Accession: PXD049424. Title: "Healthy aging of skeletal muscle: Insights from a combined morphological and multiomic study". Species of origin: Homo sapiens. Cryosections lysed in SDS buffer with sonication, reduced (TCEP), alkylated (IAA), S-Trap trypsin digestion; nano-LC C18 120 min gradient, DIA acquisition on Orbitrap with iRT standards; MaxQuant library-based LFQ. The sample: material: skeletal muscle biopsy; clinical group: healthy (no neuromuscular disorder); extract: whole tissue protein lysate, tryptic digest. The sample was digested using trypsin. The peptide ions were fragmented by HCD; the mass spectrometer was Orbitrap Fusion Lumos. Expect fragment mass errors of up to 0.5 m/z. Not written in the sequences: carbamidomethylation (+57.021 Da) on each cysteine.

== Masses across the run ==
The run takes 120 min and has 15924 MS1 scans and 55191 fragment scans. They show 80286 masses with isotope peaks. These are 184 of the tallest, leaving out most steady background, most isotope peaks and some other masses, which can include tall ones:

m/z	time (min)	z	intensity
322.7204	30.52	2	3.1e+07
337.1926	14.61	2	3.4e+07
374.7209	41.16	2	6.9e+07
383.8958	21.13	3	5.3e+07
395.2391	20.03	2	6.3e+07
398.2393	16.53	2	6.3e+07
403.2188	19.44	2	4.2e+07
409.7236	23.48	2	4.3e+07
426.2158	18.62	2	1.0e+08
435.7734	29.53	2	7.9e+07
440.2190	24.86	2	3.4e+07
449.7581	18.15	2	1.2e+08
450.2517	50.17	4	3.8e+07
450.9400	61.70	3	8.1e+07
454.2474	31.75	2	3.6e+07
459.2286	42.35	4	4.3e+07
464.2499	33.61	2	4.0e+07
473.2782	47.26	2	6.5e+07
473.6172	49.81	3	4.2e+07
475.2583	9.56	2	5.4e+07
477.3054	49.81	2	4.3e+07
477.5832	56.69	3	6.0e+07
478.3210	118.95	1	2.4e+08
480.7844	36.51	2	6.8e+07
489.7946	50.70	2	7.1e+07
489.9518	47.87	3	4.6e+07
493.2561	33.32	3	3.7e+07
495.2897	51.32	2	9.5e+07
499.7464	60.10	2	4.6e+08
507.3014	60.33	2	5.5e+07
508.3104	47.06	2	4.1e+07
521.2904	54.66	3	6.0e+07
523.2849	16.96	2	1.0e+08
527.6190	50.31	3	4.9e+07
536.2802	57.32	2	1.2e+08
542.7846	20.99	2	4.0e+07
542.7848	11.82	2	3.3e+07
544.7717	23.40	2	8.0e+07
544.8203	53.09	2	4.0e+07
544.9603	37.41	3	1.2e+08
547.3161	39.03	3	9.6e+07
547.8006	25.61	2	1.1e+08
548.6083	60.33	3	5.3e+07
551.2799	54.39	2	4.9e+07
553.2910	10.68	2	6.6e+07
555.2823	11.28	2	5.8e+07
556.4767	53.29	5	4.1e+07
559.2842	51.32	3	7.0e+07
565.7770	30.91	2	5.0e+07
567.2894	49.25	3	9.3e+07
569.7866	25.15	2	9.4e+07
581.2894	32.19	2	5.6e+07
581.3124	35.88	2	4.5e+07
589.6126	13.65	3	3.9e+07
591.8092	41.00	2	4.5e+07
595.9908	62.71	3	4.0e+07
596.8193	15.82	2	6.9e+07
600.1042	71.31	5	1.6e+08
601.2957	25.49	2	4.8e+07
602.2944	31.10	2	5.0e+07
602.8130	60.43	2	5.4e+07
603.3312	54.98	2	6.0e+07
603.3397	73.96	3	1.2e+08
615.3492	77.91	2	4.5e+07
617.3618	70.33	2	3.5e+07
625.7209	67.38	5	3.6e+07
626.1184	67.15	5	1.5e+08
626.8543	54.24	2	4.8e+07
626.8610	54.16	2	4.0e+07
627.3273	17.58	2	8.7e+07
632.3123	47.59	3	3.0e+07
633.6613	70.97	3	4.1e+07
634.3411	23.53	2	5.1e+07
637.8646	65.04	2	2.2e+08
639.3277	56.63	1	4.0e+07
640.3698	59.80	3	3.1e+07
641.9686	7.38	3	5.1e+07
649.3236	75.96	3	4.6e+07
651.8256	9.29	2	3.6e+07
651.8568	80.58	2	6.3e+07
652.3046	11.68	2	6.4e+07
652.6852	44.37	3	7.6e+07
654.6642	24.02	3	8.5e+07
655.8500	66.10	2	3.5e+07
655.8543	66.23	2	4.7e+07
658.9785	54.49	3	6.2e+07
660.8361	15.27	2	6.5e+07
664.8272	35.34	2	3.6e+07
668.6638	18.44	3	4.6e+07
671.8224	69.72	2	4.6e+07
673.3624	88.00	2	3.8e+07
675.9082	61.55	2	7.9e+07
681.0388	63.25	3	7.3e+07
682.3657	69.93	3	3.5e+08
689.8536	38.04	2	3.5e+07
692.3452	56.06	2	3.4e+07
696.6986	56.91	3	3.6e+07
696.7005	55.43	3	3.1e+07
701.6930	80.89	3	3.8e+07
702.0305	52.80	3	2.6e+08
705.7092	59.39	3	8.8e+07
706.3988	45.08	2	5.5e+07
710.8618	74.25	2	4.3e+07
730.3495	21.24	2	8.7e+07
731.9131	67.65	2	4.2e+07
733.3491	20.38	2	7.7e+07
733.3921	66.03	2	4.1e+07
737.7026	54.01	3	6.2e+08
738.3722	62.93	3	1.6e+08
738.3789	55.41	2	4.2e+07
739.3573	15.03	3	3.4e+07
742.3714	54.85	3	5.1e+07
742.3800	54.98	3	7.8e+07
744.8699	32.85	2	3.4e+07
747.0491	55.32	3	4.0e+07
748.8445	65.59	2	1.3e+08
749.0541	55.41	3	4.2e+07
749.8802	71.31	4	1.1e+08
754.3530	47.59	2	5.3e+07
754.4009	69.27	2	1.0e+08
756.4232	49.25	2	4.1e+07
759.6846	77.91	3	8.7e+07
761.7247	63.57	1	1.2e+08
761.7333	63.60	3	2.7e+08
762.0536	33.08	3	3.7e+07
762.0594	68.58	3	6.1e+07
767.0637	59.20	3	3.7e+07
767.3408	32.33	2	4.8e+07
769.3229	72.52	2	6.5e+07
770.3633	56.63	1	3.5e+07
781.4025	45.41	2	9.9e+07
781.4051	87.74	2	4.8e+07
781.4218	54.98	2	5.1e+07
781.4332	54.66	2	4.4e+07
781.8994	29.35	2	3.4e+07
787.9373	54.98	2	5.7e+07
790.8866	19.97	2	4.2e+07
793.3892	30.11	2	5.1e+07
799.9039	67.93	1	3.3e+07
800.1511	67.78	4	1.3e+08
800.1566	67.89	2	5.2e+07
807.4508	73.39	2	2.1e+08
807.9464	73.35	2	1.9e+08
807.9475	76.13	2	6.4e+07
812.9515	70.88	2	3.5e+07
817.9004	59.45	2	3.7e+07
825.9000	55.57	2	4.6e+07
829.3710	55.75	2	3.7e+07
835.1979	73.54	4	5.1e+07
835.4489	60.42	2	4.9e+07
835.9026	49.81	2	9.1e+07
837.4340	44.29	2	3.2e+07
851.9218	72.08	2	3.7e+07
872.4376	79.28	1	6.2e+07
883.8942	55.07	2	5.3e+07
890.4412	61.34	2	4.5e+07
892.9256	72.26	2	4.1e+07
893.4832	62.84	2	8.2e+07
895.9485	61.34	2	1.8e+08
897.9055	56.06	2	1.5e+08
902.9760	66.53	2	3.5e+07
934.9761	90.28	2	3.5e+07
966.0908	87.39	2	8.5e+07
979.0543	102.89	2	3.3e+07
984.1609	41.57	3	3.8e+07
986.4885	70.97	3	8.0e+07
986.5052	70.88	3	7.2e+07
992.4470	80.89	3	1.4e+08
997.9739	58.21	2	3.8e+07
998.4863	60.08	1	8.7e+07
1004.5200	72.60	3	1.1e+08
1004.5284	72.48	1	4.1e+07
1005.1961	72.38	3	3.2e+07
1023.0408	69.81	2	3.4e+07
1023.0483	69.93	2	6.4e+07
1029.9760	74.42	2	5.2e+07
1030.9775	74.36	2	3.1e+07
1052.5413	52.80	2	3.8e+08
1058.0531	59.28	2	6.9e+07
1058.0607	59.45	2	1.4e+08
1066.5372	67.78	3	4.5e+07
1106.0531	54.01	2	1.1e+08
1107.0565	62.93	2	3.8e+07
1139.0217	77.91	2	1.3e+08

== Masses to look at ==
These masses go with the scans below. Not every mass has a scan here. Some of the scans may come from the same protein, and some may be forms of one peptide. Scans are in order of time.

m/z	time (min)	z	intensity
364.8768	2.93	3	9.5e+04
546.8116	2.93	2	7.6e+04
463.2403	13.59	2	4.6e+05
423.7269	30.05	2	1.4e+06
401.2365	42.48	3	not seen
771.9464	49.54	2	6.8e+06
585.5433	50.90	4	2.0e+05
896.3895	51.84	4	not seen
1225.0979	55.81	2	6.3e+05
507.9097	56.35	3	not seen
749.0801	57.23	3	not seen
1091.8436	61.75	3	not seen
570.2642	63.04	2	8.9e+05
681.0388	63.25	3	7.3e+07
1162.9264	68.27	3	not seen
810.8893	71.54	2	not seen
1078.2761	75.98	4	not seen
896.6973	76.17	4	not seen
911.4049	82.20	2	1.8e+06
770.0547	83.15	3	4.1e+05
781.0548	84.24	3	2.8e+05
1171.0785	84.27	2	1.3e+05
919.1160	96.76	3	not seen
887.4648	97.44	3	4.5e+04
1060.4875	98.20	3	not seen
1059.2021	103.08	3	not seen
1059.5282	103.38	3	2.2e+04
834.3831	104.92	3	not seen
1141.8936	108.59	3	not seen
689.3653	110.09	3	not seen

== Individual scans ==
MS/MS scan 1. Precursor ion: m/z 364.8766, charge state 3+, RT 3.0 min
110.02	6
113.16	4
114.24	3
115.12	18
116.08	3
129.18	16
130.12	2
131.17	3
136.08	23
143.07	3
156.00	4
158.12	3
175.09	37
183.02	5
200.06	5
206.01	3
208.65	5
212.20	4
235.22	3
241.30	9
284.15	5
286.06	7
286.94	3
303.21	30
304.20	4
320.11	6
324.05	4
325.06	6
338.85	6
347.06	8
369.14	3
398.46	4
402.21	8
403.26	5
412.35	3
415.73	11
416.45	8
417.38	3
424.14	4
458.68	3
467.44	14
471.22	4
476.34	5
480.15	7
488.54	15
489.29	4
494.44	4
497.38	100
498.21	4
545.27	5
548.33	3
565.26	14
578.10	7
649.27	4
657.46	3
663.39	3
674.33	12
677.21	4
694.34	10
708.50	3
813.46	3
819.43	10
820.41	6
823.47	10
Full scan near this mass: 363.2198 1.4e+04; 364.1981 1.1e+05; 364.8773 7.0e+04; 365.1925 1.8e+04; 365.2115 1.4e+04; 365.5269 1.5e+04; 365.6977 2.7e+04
Sequences that fit:
1. VYREELKR: 0.99
Protein: Annexin A1 (ANXA1, P04083)
Peak identities:
175.09  y1 +R
303.21  y2 +K
545.27  y4 +EL
674.33  y5 +E
415.73  y6++ +R
497.38  y7++ +Y
548.33  b4
677.21  b5 +E
488.54  y7-H2O++
402.21  b3-NH3
235.22  a2
136.08  immonium Y

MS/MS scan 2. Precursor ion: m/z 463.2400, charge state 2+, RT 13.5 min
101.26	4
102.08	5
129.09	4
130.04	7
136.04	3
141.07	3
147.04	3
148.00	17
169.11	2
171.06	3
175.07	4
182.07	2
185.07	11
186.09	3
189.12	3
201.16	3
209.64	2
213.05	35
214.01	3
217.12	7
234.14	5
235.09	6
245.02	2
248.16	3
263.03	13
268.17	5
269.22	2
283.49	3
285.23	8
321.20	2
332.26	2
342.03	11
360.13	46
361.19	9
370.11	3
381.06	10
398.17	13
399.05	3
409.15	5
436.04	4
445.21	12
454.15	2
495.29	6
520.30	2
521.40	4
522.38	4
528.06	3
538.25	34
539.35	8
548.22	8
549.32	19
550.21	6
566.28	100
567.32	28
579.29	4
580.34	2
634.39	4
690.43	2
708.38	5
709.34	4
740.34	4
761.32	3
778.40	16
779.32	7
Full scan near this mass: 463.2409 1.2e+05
Sequences that fit:
1. QRLPAPDE: 0.99
Protein: Glycogen phosphorylase, muscle form (PYGM, P11217)
Peak identities:
148.00  y1 +E
263.03  y2 +D
360.13  y3 +P
285.23  b2 +QR
398.17  b3 +L
495.29  b4 +P
566.28  b5 +A
778.40  b7 +PD
130.04  y1-H2O
245.02  y2-H2O
342.03  y3-H2O
268.17  b2-NH3
548.22  b5-H2O
549.32  b5-NH3
761.32  b7-NH3
361.19  y3 isotope
399.05  b3 isotope
550.21  b5-NH3 isotope
567.32  b5 isotope

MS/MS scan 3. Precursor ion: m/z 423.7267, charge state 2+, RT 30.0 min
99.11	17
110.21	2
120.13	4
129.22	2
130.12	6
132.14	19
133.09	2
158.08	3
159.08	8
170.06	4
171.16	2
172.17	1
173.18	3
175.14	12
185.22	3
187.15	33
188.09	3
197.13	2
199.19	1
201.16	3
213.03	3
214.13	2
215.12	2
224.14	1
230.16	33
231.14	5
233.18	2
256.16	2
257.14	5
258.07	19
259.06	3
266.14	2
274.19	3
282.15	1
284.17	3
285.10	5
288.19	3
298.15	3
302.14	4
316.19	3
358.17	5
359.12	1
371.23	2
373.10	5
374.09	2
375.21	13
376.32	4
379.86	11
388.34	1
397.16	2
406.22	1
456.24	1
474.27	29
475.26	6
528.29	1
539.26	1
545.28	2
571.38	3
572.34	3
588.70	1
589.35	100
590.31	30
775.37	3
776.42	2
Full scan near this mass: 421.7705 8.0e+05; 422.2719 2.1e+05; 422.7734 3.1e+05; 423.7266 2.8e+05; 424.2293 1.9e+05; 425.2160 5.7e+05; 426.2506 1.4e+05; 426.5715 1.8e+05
Sequences that fit:
1. AWDVTVR: 0.99
Protein: Glycogen phosphorylase, muscle form (PYGM, P11217)
Peak identities:
175.14  y1 +R
274.19  y2 +V
375.21  y3 +T
474.27  y4 +V
589.35  y5 +D
775.37  y6 +W
258.07  b2 +AW
373.10  b3 +D
158.08  y1-NH3
256.16  y2-H2O
257.14  y2-NH3
358.17  y3-NH3
571.38  y5-H2O
572.34  y5-NH3
230.16  a2
159.08  immonium W
359.12  y3-NH3 isotope
374.09  b3 isotope
376.32  y3 isotope
475.26  y4 isotope
590.31  y5 isotope
776.42  y6 isotope

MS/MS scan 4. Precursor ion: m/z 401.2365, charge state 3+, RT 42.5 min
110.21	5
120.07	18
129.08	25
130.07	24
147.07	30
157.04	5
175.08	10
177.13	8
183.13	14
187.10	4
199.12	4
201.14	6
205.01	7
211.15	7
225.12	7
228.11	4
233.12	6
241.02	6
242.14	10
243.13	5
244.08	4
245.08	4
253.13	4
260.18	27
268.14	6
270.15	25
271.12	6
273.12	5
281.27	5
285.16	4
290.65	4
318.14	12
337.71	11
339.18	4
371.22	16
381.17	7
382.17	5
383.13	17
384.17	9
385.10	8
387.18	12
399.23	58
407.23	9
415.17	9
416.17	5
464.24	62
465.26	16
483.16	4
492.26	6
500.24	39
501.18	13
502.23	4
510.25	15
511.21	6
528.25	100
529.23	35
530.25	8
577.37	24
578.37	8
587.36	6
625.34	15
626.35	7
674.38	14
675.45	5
Sequences that fit:
1. RLEEPLGFIK: 0.99
Protein: Synaptophysin-like protein 2 (SYPL2, Q5VXT5)
Peak identities:
147.07  y1 +K
260.18  y2 +I
407.23  y3 +F
464.24  y4 +G
577.37  y5 +L
674.38  y6 +P
337.71  y6++
270.15  b2 +RL
399.23  b3 +E
625.34  b5 +EP
253.13  b2-NH3
381.17  b3-H2O
510.25  b4-H2O
371.22  a3
500.24  a4
129.08  a1 or y1-H2O
242.14  a2 or y2-H2O
528.25  b4 or b9++
120.07  immonium F
465.26  y4 isotope
578.37  y5 isotope
626.35  b5 isotope
675.45  y6 isotope

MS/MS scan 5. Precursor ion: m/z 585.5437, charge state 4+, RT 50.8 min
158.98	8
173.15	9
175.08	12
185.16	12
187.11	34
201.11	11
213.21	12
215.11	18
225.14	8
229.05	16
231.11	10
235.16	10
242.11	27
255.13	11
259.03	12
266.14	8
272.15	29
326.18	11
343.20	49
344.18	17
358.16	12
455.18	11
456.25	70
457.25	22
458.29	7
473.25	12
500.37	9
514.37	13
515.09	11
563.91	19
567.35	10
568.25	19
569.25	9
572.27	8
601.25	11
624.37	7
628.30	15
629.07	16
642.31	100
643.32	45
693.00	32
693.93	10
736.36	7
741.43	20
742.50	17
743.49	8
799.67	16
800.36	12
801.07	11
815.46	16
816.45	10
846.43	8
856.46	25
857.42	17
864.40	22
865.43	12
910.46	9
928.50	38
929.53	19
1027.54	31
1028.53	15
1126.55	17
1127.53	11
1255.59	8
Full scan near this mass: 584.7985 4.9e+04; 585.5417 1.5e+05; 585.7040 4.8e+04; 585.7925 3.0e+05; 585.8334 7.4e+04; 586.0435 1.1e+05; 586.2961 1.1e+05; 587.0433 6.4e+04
Sequences that fit:
1. KHPDADSLYVEEVDVGEIAPR: 0.99
Protein: Aminoacyl tRNA synthase complex-interacting multifunctional protein 1 (AIMP1, Q12904)
Peak identities:
175.08  y1 +R
272.15  y2 +P
343.20  y3 +A
456.25  y4 +I
642.31  y6 +GE
741.43  y7 +V
856.46  y8 +D
266.14  b2 +KH
864.40  b8
1027.54  b9 +Y
514.37  b9++
1126.55  b10 +V
563.91  b10++
1255.59  b11 +E
628.30  b11++
693.00  b12++ +E
800.36  b14++ +VD
255.13  y2-NH3
326.18  y3-NH3
567.35  y5-H2O
624.37  y6-H2O
846.43  b8-H2O
457.25  y4 isotope
643.32  y6 isotope
857.42  y8 isotope
865.43  b8 isotope
1028.53  b9 isotope
1127.53  b10 isotope

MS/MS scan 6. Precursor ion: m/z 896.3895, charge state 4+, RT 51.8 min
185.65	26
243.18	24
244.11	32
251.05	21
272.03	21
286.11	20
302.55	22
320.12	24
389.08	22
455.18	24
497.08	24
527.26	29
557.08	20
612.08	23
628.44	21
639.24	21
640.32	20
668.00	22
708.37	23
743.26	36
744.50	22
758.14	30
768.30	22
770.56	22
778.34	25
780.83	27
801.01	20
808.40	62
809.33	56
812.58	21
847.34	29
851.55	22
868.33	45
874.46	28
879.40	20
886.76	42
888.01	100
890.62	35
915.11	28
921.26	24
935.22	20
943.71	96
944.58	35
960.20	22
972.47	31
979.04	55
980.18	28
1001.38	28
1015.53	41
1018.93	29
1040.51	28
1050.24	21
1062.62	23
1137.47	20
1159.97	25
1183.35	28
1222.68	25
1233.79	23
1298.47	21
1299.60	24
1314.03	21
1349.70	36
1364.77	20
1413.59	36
Sequences that fit:
1. DFGYGVEEEEEEAAAAGGGVGAGAGGGCGPGGADSSKPR: 0.90
Protein: Ras-related GTP-binding protein C (RRAGC, Q9HB90)
Peak identities:
272.03  y2 +PR
244.11  y4++ +SK
874.46  y9
808.40  y19++
886.76  y21++ +GV
915.11  y22++ +G
943.71  y23++ +G
979.04  y24++ +A
1050.24  y26++ +AA
1015.53  y34+++
320.12  b3 +DFG
639.24  b6 +YGV
768.30  b7 +E
1413.59  b12
879.40  b8-H2O
1137.47  b10-H2O
455.18  a4

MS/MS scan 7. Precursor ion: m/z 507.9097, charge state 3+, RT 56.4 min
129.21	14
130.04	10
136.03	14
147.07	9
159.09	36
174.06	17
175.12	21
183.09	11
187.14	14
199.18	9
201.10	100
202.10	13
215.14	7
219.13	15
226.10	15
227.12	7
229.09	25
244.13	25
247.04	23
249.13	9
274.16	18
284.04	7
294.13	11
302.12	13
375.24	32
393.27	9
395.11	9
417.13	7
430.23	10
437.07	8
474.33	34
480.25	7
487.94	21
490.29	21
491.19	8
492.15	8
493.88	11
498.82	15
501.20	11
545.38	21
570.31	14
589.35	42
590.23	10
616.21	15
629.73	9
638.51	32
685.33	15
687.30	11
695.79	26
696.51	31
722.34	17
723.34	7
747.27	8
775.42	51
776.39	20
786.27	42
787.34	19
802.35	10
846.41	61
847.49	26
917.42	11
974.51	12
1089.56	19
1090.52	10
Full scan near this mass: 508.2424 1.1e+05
Relative to scan 3, this peptide measures about 675.27 Da heavier. Shared peaks include that scan's y1, y2, y3, y4, y5 and y6.
Sequences that fit:
1. MDWDKAWDVTVR: 0.99
Protein: Glycogen phosphorylase, muscle form (PYGM, P11217)
Peak identities:
175.12  y1 +R
274.16  y2 +V
375.24  y3 +T
474.33  y4 +V
589.35  y5 +D
775.42  y6 +W
846.41  y7 +A
974.51  y8 +K
487.94  y8++
1089.56  y9 +D
545.38  y9++
638.51  y10++ +W
695.79  y11++ +D
247.04  b2 +MD
747.27  b6
229.09  b2-H2O
219.13  a2
159.09  immonium W
590.23  y5 isotope
776.39  y6 isotope
847.49  y7 isotope
1090.52  y9 isotope

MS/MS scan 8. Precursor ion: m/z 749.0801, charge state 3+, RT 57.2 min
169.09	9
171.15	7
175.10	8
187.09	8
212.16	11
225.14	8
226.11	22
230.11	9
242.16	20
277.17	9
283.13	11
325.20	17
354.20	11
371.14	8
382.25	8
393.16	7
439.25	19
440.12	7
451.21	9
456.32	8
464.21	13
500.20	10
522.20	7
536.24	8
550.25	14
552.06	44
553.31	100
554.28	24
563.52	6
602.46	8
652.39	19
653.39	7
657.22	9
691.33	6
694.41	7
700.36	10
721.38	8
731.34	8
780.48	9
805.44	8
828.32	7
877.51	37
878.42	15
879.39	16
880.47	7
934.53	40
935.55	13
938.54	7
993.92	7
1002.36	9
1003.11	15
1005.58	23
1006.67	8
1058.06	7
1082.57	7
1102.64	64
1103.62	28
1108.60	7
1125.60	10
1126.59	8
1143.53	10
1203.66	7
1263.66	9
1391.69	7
Sequences that fit:
1. QTLPR[+0.9840]GGPAYTPAGPQVPPLAR: 0.50
2. QTLPRGGPAYTPAGPQVPPLAR isolated at M+1: 0.35
3. other: 0.15
Protein: LIM domain-binding protein 3 (LDB3, O75112)
Peak identities under the best match:
175.10  y1 +R
456.32  y4 +PLA
553.31  y5 +P
277.17  y5++
652.39  y6 +V
780.48  y7 +Q
877.51  y8 +P
934.53  y9 +G
1005.58  y10 +A
1102.64  y11 +P
552.06  y11++
1203.66  y12 +T
602.46  y12++
230.11  b2 +QT
879.39  b9
1143.53  b11 +YT
536.24  y5-NH3
212.16  b2-H2O
325.20  b3-H2O
694.41  b7-NH3
1125.60  b11-H2O
439.25  y4-NH3 or y8++
554.28  y5 isotope
653.39  y6 isotope
878.42  y8 isotope
880.47  b9 isotope
935.55  y9 isotope
1006.67  y10 isotope
1103.62  y11 isotope
1126.59  b11-H2O isotope

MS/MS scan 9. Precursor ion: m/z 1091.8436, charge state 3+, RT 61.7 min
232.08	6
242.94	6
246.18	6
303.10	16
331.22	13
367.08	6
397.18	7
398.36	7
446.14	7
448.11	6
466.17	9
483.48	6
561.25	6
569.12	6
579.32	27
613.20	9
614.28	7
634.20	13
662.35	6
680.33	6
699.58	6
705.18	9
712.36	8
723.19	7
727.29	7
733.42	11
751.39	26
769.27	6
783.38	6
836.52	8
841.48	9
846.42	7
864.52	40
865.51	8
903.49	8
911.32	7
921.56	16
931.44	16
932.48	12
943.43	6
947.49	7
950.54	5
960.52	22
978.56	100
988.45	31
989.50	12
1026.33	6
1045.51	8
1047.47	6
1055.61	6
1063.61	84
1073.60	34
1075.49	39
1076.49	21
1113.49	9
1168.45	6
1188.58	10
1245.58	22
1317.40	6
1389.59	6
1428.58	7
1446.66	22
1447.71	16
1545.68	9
Sequences that fit:
1. SSGVPGLESEVAGAQETEVGGSGISGPEAGMAEAR: 0.98
Protein: EH domain-binding protein 1-like protein 1 (EHBP1L1, Q8N3D4)
Peak identities:
246.18  y2 +AR
446.14  y4 +AE
634.20  y6 +GM
931.44  y9 +PEA
466.17  y9++
988.45  y10 +G
1075.49  y11 +S
1188.58  y12 +I
1245.58  y13 +G
1389.59  y15 +GS
1446.66  y16 +G
1545.68  y17 +V
232.08  b3 +SSG
331.22  b4 +V
727.29  b8
943.43  b10 +SE
1113.49  b12 +VA
864.52  b18++
1428.58  y16-H2O
303.10  a4
989.50  y10 isotope
1076.49  y11 isotope
1447.71  y16 isotope

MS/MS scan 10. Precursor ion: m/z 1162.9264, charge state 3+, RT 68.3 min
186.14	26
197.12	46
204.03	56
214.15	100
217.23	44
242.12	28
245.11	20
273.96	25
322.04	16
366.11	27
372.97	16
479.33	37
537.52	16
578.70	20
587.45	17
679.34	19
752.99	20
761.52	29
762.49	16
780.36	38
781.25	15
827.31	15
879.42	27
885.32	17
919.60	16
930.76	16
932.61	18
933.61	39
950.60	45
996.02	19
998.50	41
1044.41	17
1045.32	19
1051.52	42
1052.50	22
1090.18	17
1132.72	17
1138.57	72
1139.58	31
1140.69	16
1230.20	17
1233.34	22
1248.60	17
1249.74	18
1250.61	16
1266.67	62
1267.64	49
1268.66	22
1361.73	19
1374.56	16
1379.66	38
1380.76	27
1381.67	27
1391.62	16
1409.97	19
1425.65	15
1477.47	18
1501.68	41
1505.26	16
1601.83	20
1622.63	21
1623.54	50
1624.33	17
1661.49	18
Sequences that fit:
1. QIPFPSGTPLHANSMVSENVIQSTAVTTVSSGTK isolated at M+1: 0.85
2. other: 0.15
Protein: Aminoacyl tRNA synthase complex-interacting multifunctional protein 1 (AIMP1, Q12904)
Peak identities:
479.33  y5
679.34  y7 +TV
780.36  y8 +T
879.42  y9 +V
950.60  y10 +A
1051.52  y11 +T
1138.57  y12 +S
1266.67  y13 +Q
1379.66  y14 +I
1622.63  y32++
242.12  b2 +QI
1248.60  y13-H2O
1361.73  y14-H2O
1661.49  b33-H2O++
214.15  a2
781.25  y8 isotope
1052.50  y11 isotope
1139.58  y12 isotope
1267.64  y13 isotope
1380.76  y14 isotope

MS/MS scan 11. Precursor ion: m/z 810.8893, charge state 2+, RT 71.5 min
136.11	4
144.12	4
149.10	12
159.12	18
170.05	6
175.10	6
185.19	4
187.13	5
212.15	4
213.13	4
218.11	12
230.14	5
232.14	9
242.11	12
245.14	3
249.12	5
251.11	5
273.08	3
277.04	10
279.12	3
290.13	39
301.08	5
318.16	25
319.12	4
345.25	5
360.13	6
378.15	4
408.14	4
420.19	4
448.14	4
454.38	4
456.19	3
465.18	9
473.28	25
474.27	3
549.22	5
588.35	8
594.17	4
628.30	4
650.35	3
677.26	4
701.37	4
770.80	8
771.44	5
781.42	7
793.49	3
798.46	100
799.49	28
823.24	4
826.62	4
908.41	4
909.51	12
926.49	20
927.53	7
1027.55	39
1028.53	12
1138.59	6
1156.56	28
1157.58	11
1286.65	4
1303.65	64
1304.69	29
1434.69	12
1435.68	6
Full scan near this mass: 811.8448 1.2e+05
Sequences that fit:
1. WMFETQPLDQLGR: 0.90
Protein: Xin actin-binding repeat-containing protein 1 (XIRP1, Q702N8)
Peak identities:
175.10  y1 +R
232.14  y2 +G
345.25  y3 +L
473.28  y4 +Q
588.35  y5 +D
701.37  y6 +L
798.46  y7 +P
926.49  y8 +Q
1027.55  y9 +T
1156.56  y10 +E
1303.65  y11 +F
1434.69  y12 +M
318.16  b2 +WM
465.18  b3 +F
594.17  b4 +E
823.24  b6 +TQ
456.19  y4-NH3
781.42  y7-NH3
908.41  y8-H2O
909.51  y8-NH3
1138.59  y10-H2O
1286.65  y11-NH3
301.08  b2-NH3
448.14  b3-NH3
677.26  b5-H2O
290.13  a2
474.27  y4 isotope
799.49  y7 isotope
927.53  y8 isotope
1028.53  y9 isotope
1157.58  y10 isotope
1304.69  y11 isotope
1435.68  y12 isotope

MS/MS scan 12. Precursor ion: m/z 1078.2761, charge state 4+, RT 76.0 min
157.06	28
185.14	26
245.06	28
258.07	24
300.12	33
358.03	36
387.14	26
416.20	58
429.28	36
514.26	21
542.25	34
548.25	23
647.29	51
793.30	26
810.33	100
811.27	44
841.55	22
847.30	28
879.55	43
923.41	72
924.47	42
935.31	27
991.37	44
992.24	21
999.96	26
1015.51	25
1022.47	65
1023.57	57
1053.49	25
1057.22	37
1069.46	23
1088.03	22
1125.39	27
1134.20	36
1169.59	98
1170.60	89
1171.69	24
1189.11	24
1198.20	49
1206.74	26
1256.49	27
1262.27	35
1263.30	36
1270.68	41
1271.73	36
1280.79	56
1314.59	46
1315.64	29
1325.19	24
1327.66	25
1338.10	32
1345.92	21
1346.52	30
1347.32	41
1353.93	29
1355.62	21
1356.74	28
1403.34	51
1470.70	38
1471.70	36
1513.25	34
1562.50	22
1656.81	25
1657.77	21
Sequences that fit:
1. QTITFQECVHDDSRPALPSTQQLSVDSVFVLYNQEEK isolated at M+1: 0.85
2. other: 0.15
Protein: Nidogen-1 (NID1, P14543)
Peak identities:
647.29  y5
810.33  y6 +Y
923.41  y7 +L
1022.47  y8 +V
1169.59  y9 +F
1355.62  y11 +SV
1470.70  y12 +D
1656.81  y14 +SV
999.96  b17++
1206.74  b21++
1270.68  b22++ +Q
387.14  y3-H2O
793.30  y6-NH3
991.37  b8-NH3
258.07  y2-H2O or y4-H2O++
811.27  y6 isotope
924.47  y7 isotope
992.24  b8-NH3 isotope
1170.60  y9 isotope
1471.70  y12 isotope
1657.77  y14 isotope

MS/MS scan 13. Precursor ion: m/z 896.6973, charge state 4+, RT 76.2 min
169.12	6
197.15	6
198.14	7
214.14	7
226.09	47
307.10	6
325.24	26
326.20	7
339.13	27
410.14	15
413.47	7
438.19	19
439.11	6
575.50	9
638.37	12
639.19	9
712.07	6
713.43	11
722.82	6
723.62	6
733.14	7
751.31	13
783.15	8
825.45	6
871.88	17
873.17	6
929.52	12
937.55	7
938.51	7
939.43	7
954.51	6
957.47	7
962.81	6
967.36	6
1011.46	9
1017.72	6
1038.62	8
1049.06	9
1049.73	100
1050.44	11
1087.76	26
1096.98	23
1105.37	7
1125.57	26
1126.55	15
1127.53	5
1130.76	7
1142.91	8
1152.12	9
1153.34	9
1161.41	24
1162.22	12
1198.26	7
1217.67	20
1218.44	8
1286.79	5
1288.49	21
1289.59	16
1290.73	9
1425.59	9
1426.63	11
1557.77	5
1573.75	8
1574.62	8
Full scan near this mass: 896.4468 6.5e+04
Sequences that fit: no confident match

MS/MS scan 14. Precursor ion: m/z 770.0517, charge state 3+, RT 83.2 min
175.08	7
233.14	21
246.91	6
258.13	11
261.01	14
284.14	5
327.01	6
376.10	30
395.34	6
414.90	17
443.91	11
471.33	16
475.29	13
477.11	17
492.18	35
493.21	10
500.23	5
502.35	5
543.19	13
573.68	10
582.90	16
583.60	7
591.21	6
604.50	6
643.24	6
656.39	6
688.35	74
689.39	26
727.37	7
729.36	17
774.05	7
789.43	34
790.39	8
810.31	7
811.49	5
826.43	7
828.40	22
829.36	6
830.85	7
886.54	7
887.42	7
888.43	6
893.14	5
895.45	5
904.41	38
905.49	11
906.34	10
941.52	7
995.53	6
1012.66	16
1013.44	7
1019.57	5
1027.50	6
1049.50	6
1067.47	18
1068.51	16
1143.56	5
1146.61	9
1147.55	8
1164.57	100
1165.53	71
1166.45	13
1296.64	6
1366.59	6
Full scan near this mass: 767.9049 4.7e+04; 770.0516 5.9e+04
Sequences that fit:
1. WVDTQVVLAMPYDTPVPGYR isolated at M+1: 0.90
Protein: Glycogen phosphorylase, muscle form (PYGM, P11217)
Peak identities:
175.08  y1 +R
492.18  y4 +PGY
591.21  y5 +V
688.35  y6 +P
789.43  y7 +T
904.41  y8 +D
1067.47  y9 +Y
1164.57  y10 +P
582.90  y10++
1366.59  y12 +AM
502.35  b4
729.36  b6 +QV
828.40  b7 +V
414.90  b7++
941.52  b8 +L
471.33  b8++
1012.66  b9 +A
1143.56  b10 +M
475.29  y4-NH3
1049.50  y9-H2O
573.68  y10-H2O++
995.53  b9-NH3
258.13  a2
493.21  y4 isotope
689.39  y6 isotope
790.39  y7 isotope
829.36  b7 isotope
905.49  y8 isotope
1165.53  y10 isotope

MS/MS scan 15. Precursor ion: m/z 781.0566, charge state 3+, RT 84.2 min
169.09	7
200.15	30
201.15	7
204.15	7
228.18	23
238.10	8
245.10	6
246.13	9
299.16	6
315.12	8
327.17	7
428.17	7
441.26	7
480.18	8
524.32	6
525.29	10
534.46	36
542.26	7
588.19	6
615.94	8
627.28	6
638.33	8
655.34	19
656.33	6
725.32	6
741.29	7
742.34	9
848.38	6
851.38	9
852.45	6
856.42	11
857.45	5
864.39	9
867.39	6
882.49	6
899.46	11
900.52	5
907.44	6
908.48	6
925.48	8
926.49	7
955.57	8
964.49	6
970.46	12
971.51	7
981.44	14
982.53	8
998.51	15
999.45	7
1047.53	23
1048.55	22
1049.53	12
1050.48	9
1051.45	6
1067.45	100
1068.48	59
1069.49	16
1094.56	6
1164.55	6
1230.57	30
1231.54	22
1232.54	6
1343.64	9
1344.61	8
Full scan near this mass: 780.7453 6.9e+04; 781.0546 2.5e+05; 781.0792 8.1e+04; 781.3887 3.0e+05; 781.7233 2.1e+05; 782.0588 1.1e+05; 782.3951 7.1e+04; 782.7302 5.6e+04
Sequences that fit:
1. NLAENISR[+0.9840]VLYPNDNFFEGK: 0.99
Protein: Glycogen phosphorylase, muscle form (PYGM, P11217) (or a close relative)
Peak identities:
204.15  y2 +GK
480.18  y4 +FE
627.28  y5 +F
741.29  y6 +N
856.42  y7 +D
970.46  y8 +N
1067.45  y9 +P
1230.57  y10 +Y
615.94  y10++
1343.64  y11 +L
228.18  b2 +NL
299.16  b3 +A
428.17  b4 +E
542.26  b5 +N
655.34  b6 +I
742.34  b7 +S
899.46  b8 +R[+0.9840]
998.51  b9 +V
315.12  y3-H2O
524.32  b5-H2O
725.32  b7-NH3
882.49  b8-NH3
981.44  b9-NH3
1094.56  b10-NH3
200.15  a2
525.29  b5-NH3 or y9-H2O++
638.33  b6-NH3 or b11++
656.33  b6 isotope
857.45  y7 isotope
971.51  y8 isotope
982.53  b9-NH3 isotope
999.45  b9 isotope
1068.48  y9 isotope
1231.54  y10 isotope
1344.61  y11 isotope

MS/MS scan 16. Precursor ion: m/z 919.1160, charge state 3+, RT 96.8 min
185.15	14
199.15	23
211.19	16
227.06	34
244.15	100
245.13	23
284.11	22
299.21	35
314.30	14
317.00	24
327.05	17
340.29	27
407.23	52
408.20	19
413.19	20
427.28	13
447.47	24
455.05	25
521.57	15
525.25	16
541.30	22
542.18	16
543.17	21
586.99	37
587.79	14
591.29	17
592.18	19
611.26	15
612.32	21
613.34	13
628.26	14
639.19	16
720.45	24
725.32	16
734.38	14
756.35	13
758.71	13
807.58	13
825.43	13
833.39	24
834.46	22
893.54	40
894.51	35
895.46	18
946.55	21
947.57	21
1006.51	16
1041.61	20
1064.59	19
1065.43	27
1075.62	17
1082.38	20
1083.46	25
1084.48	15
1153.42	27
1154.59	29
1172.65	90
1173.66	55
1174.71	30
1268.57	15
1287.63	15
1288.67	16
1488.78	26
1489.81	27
Sequences that fit:
1. YYQSPWEQAISNDPELLEALYPK isolated at M+1: 0.90
Protein: Myozenin-2 (MYOZ2, Q9NPC6)
Peak identities:
244.15  y2 +PK
407.23  y3 +Y
591.29  y5 +AL
720.45  y6 +E
833.39  y7 +L
946.55  y8 +L
1075.62  y9 +E
1172.65  y10 +P
586.99  y10++
1287.63  y11 +D
1488.78  y13 +SN
327.05  b2 +YY
455.05  b3 +Q
639.19  b5 +SP
825.43  b6 +W
1153.42  b9 +EQA
734.38  b12++ +ISN
525.25  b4-NH3
1065.43  b8-NH3
725.32  b12-H2O++
299.21  a2
427.28  a3
611.26  a5
1082.38  b8 or b18++
408.20  y3 isotope
1173.66  y10 isotope
1489.81  y13 isotope

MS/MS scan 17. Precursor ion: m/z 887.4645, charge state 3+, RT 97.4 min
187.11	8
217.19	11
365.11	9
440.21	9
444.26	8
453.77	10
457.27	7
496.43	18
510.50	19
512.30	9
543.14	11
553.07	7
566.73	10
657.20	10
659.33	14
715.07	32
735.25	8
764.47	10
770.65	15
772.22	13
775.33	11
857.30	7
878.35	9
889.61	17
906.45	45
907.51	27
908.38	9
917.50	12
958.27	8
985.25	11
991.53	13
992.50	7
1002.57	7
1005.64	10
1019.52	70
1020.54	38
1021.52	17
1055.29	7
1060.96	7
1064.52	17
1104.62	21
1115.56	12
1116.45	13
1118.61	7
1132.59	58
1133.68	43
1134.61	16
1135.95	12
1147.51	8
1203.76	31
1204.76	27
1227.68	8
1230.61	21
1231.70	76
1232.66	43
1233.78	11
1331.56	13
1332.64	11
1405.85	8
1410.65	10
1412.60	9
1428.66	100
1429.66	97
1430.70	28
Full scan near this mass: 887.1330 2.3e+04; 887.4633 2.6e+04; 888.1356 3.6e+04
Sequences that fit:
1. FNRPFLMIIVPTDTQNIFFMSK isolated at M+1: 0.90
Protein: Alpha-1-antichymotrypsin (SERPINA3, P01011)
Peak identities:
365.11  y3 +MSK
512.30  y4 +F
659.33  y5 +F
1115.56  y9
1230.61  y10 +D
1331.56  y11 +T
1428.66  y12 +P
715.07  y12++
764.47  y13++ +V
775.33  b6
906.45  b7 +M
453.77  b7++
1019.52  b8 +I
510.50  b8++
1132.59  b9 +I
566.73  b9++
1231.70  b10 +V
217.19  y2-NH3
1410.65  y12-H2O
1002.57  b8-NH3
1104.62  a9
878.35  b15-H2O++ or a7
907.51  b7 isotope
1020.54  b8 isotope
1133.68  b9 isotope
1232.66  b10 isotope
1332.64  y11 isotope
1429.66  y12 isotope

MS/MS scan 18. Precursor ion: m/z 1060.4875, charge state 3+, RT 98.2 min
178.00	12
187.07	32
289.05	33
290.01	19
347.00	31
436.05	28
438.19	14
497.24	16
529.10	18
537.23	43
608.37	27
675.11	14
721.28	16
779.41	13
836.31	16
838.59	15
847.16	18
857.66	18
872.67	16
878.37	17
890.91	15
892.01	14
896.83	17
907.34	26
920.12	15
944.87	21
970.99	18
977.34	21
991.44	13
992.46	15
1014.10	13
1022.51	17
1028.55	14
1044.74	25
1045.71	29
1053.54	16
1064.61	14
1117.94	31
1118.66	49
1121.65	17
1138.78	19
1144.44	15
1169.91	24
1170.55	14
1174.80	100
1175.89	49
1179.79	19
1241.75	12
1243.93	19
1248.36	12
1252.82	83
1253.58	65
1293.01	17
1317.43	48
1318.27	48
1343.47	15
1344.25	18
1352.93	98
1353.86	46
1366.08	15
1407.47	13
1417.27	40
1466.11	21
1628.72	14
Sequences that fit:
1. GECQAEGVLFFQGDREWFWDLATGTMK isolated at M+1: 0.90
Protein: Hemopexin (HPX, P02790)
Peak identities:
436.05  y4
537.23  y5 +T
608.37  y6 +A
721.28  y7 +L
836.31  y8 +D
1022.51  y9 +W
878.37  y14++
907.34  y15++ +G
970.99  y16++ +Q
1044.74  y17++ +F
1117.94  y18++ +F
1174.80  y19++ +L
1252.82  y21++ +GV
1317.43  y22++ +E
1352.93  y23++ +A
944.87  y24+++ +Q
187.07  b2 +GE
347.00  b3 +C
675.11  b6 +QAE
529.10  b5-NH3

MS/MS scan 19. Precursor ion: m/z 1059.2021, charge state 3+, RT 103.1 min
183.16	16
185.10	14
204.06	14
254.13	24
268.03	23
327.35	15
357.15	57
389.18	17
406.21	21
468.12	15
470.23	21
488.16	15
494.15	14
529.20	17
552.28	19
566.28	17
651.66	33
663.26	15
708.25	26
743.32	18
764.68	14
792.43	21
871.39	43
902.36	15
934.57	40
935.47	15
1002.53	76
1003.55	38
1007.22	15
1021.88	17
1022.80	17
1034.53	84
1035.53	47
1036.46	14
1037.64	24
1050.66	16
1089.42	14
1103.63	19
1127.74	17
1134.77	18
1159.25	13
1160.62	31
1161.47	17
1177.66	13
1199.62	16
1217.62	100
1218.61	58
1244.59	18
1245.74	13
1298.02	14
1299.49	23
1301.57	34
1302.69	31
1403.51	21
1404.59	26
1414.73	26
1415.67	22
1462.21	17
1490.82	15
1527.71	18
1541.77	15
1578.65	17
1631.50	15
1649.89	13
Sequences that fit:
1. HLYDTLQYPIGLIASSWGGTPIEAWSSGR: 0.99
Protein: Sialate O-acetylesterase (SIAE, Q9HAT2)
Peak identities:
406.21  y4
663.26  y6 +AW
792.43  y7 +E
1002.53  y9 +PI
1103.63  y10 +T
552.28  y10++
1160.62  y11 +G
1217.62  y12 +G
1490.82  y14 +SW
529.20  b4
743.32  b6 +TL
871.39  b7 +Q
1034.53  b8 +Y
566.28  b9++ +P
1244.59  b10 +I
1301.57  b11 +G
651.66  b11++
1414.73  b12 +L
1527.71  b13 +I
764.68  b13++
389.18  y4-NH3
1199.62  y12-H2O
1003.55  y9 isotope
1035.53  b8 isotope
1161.47  y11 isotope
1218.61  y12 isotope
1245.74  b10 isotope
1302.69  b11 isotope
1415.67  b12 isotope

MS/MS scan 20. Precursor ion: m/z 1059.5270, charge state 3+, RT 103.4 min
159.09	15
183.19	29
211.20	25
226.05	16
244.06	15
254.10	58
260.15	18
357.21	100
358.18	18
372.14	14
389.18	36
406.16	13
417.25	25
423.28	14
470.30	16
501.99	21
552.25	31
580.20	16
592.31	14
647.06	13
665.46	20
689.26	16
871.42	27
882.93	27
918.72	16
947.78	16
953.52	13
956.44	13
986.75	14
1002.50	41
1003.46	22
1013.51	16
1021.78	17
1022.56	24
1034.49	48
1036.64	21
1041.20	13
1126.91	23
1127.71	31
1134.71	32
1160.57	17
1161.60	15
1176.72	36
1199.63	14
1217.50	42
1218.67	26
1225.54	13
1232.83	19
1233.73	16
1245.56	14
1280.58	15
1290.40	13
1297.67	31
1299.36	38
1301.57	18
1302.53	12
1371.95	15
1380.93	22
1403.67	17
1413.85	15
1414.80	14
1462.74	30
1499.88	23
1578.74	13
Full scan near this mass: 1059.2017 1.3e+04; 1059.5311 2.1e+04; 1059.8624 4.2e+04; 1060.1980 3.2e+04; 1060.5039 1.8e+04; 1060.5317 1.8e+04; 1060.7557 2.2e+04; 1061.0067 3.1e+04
Sequences that fit:
1. HLYDTLQYPIGLIASSWGGTPIEAWSSGR isolated at M+1: 0.55
2. other: 0.45
Protein: Sialate O-acetylesterase (SIAE, Q9HAT2), if the peptide is right
Peak identities:
406.16  y4
592.31  y5 +W
1002.50  y9
501.99  y9++
552.25  y10++ +T
1160.57  y11 +G
1217.50  y12 +G
1403.67  y13 +W
372.14  b6++
871.42  b7 +Q
1034.49  b8 +Y
1301.57  b11 +PIG
389.18  y4-NH3
1199.63  y12-H2O
1499.88  a13
159.09  immonium W
1003.46  y9 isotope
1161.60  y11 isotope
1218.67  y12 isotope
1302.53  b11 isotope

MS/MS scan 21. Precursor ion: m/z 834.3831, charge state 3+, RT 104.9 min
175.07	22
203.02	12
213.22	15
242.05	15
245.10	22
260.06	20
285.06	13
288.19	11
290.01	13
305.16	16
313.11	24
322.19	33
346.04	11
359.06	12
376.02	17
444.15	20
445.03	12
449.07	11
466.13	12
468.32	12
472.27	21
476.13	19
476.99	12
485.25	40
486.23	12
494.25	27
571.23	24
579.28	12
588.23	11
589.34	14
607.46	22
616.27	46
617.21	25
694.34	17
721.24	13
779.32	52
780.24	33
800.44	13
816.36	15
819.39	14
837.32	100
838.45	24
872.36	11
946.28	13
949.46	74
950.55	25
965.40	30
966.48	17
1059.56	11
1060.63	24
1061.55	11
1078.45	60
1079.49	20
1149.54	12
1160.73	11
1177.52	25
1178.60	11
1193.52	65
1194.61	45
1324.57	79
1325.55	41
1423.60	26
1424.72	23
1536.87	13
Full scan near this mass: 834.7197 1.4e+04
Sequences that fit:
1. GDSAYLSGDVLVMDELGYMYFR: 0.99
Protein: Long-chain fatty acid transport protein 1 (SLC27A1, Q6PCB7)
Peak identities:
175.07  y1 +R
322.19  y2 +F
485.25  y3 +Y
616.27  y4 +M
779.32  y5 +Y
949.46  y7 +LG
1193.52  y9 +DE
1324.57  y10 +M
260.06  b3 +GDS
494.25  b5 +AY
694.34  b7 +LS
965.40  b10 +GDV
1177.52  b12 +LV
589.34  b12++
305.16  y2-NH3
819.39  y6-NH3
242.05  b3-H2O
313.11  b4-H2O
476.13  b5-H2O
466.13  a5
579.28  a6
1078.45  y8 or b11
1423.60  y11 or b14
486.23  y3 isotope
780.24  y5 isotope
950.55  y7 isotope
966.48  b10 isotope
1178.60  b12 isotope
1194.61  y9 isotope
1325.55  y10 isotope

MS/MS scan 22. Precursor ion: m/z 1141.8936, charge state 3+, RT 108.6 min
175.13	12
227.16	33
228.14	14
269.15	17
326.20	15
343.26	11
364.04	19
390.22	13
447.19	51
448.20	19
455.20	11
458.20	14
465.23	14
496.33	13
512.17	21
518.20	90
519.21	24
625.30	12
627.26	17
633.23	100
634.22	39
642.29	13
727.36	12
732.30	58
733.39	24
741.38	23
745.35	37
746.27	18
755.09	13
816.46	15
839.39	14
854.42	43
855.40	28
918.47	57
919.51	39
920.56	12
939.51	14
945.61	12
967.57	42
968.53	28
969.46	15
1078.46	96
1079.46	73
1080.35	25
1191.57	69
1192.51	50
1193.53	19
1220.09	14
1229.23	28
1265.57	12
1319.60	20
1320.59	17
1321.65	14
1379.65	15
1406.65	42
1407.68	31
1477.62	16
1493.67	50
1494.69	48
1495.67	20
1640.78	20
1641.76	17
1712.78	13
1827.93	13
Sequences that fit:
1. ILVQDDLGLPNGLTFDAFSSQLCWVDAGTNR isolated at M+1: 0.30
2. ILVQDDLGLPN[+0.9840]GLTFDAFSSQLCWVDAGTNR: 0.30
3. ILVQDDLGLPNGLTFDAFSSQ[+0.9840]LCWVDAGTNR: 0.15
4. ILVQ[+0.9840]DDLGLPNGLTFDAFSSQLCWVDAGTNR: 0.10
5. other: 0.15
Protein: Nidogen-1 (NID1, P14543)
Peak identities under the best match:
175.13  y1 +R
390.22  y3 +TN
447.19  y4 +G
518.20  y5 +A
633.23  y6 +D
732.30  y7 +V
918.47  y8 +W
1078.46  y9 +C
1191.57  y10 +L
1319.60  y11 +Q
1406.65  y12 +S
1493.67  y13 +S
1640.78  y14 +F
227.16  b2 +IL
326.20  b3 +V
854.42  b8
967.57  b9 +L
939.51  a9
448.20  y4 isotope
519.21  y5 isotope
634.22  y6 isotope
733.39  y7 isotope
855.40  b8 isotope
919.51  y8 isotope
968.53  b9 isotope
1079.46  y9 isotope
1192.51  y10 isotope
1320.59  y11 isotope
1407.68  y12 isotope
1494.69  y13 isotope
1641.76  y14 isotope

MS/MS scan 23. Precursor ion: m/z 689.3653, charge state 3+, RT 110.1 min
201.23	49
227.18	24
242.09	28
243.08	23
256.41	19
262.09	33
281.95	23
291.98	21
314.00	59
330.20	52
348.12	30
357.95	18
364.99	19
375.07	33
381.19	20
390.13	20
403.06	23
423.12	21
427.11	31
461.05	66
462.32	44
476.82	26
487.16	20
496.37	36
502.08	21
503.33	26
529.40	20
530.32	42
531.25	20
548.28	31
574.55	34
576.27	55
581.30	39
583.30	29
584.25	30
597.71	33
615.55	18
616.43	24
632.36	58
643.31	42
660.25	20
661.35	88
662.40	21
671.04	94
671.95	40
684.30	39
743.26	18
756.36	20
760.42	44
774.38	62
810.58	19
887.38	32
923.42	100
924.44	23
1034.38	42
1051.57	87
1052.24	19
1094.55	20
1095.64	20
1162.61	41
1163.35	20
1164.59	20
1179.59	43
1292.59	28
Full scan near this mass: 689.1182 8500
Sequences that fit:
1. LSFIEALIQQYQEQLDK: 0.99
Protein: E3 ubiquitin-protein ligase TRIM63 (TRIM63, Q969Q1)
Peak identities:
262.09  y2 +DK
503.33  y4 +QL
632.36  y5 +E
760.42  y6 +Q
923.42  y7 +Y
462.32  y7++
1051.57  y8 +Q
1179.59  y9 +Q
1292.59  y10 +I
201.23  b2 +LS
348.12  b3 +F
661.35  b6 +IEA
774.38  b7 +L
330.20  b3-H2O
643.31  b6-H2O
756.36  b7-H2O
662.40  b6 isotope
924.44  y7 isotope

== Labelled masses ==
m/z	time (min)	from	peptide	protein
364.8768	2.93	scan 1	VYREELKR	ANXA1
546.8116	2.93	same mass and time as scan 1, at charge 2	VYREELKR	ANXA1
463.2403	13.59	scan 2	QRLPAPDE	PYGM
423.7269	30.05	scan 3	AWDVTVR	PYGM
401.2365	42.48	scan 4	RLEEPLGFIK	SYPL2
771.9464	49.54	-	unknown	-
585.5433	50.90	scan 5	KHPDADSLYVEEVDVGEIAPR	AIMP1
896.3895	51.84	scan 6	DFGYGVEEEEEEAAAAGGGVGAGAGGGCGPGGADSSKPR	RRAGC
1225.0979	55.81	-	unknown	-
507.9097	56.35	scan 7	MDWDKAWDVTVR	PYGM
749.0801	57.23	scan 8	QTLPR[+0.9840]GGPAYTPAGPQVPPLAR (uncertain)	LDB3
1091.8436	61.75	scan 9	SSGVPGLESEVAGAQETEVGGSGISGPEAGMAEAR	EHBP1L1
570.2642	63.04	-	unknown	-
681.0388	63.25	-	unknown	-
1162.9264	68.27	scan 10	QIPFPSGTPLHANSMVSENVIQSTAVTTVSSGTK isolated at M+1	AIMP1
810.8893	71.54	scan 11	WMFETQPLDQLGR	XIRP1
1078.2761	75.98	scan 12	QTITFQECVHDDSRPALPSTQQLSVDSVFVLYNQEEK isolated at M+1	NID1
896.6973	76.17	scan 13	unknown	-
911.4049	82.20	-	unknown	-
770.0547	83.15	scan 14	WVDTQVVLAMPYDTPVPGYR isolated at M+1	PYGM
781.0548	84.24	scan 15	NLAENISR[+0.9840]VLYPNDNFFEGK	PYGM (or a close relative)
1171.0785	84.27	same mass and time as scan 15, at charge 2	NLAENISR[+0.9840]VLYPNDNFFEGK	PYGM (or a close relative)
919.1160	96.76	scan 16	YYQSPWEQAISNDPELLEALYPK isolated at M+1	MYOZ2
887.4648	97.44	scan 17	FNRPFLMIIVPTDTQNIFFMSK isolated at M+1	SERPINA3
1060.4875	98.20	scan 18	GECQAEGVLFFQGDREWFWDLATGTMK isolated at M+1	HPX
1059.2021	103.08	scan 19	HLYDTLQYPIGLIASSWGGTPIEAWSSGR	SIAE
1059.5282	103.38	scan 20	HLYDTLQYPIGLIASSWGGTPIEAWSSGR isolated at M+1 (uncertain)	SIAE, if the peptide is right
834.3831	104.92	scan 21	GDSAYLSGDVLVMDELGYMYFR	SLC27A1
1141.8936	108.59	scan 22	ILVQDDLGLPNGLTFDAFSSQLCWVDAGTNR isolated at M+1 (modification uncertain)	NID1
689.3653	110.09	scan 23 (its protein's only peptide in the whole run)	LSFIEALIQQYQEQLDK	TRIM63 (rests on one peptide)

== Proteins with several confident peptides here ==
- Scans 2, 3, 7, 14 and 15: 5 peptides of Glycogen phosphorylase, muscle form (PYGM, P11217). These scans cover residues 216-235, 271-290, 360-371 and 833-840 of its 842 residues. 1 of the peptides could also come from a close relative.
- Scans 5 and 10: 2 peptides of Aminoacyl tRNA synthase complex-interacting multifunctional protein 1 (AIMP1, Q12904). These scans cover residues 77-110 and 167-187 of its 312 residues.
- Scans 12 and 22: 2 peptides of Nidogen-1 (NID1, P14543). These scans cover residues 611-647 and 1102-1132 of its 1247 residues.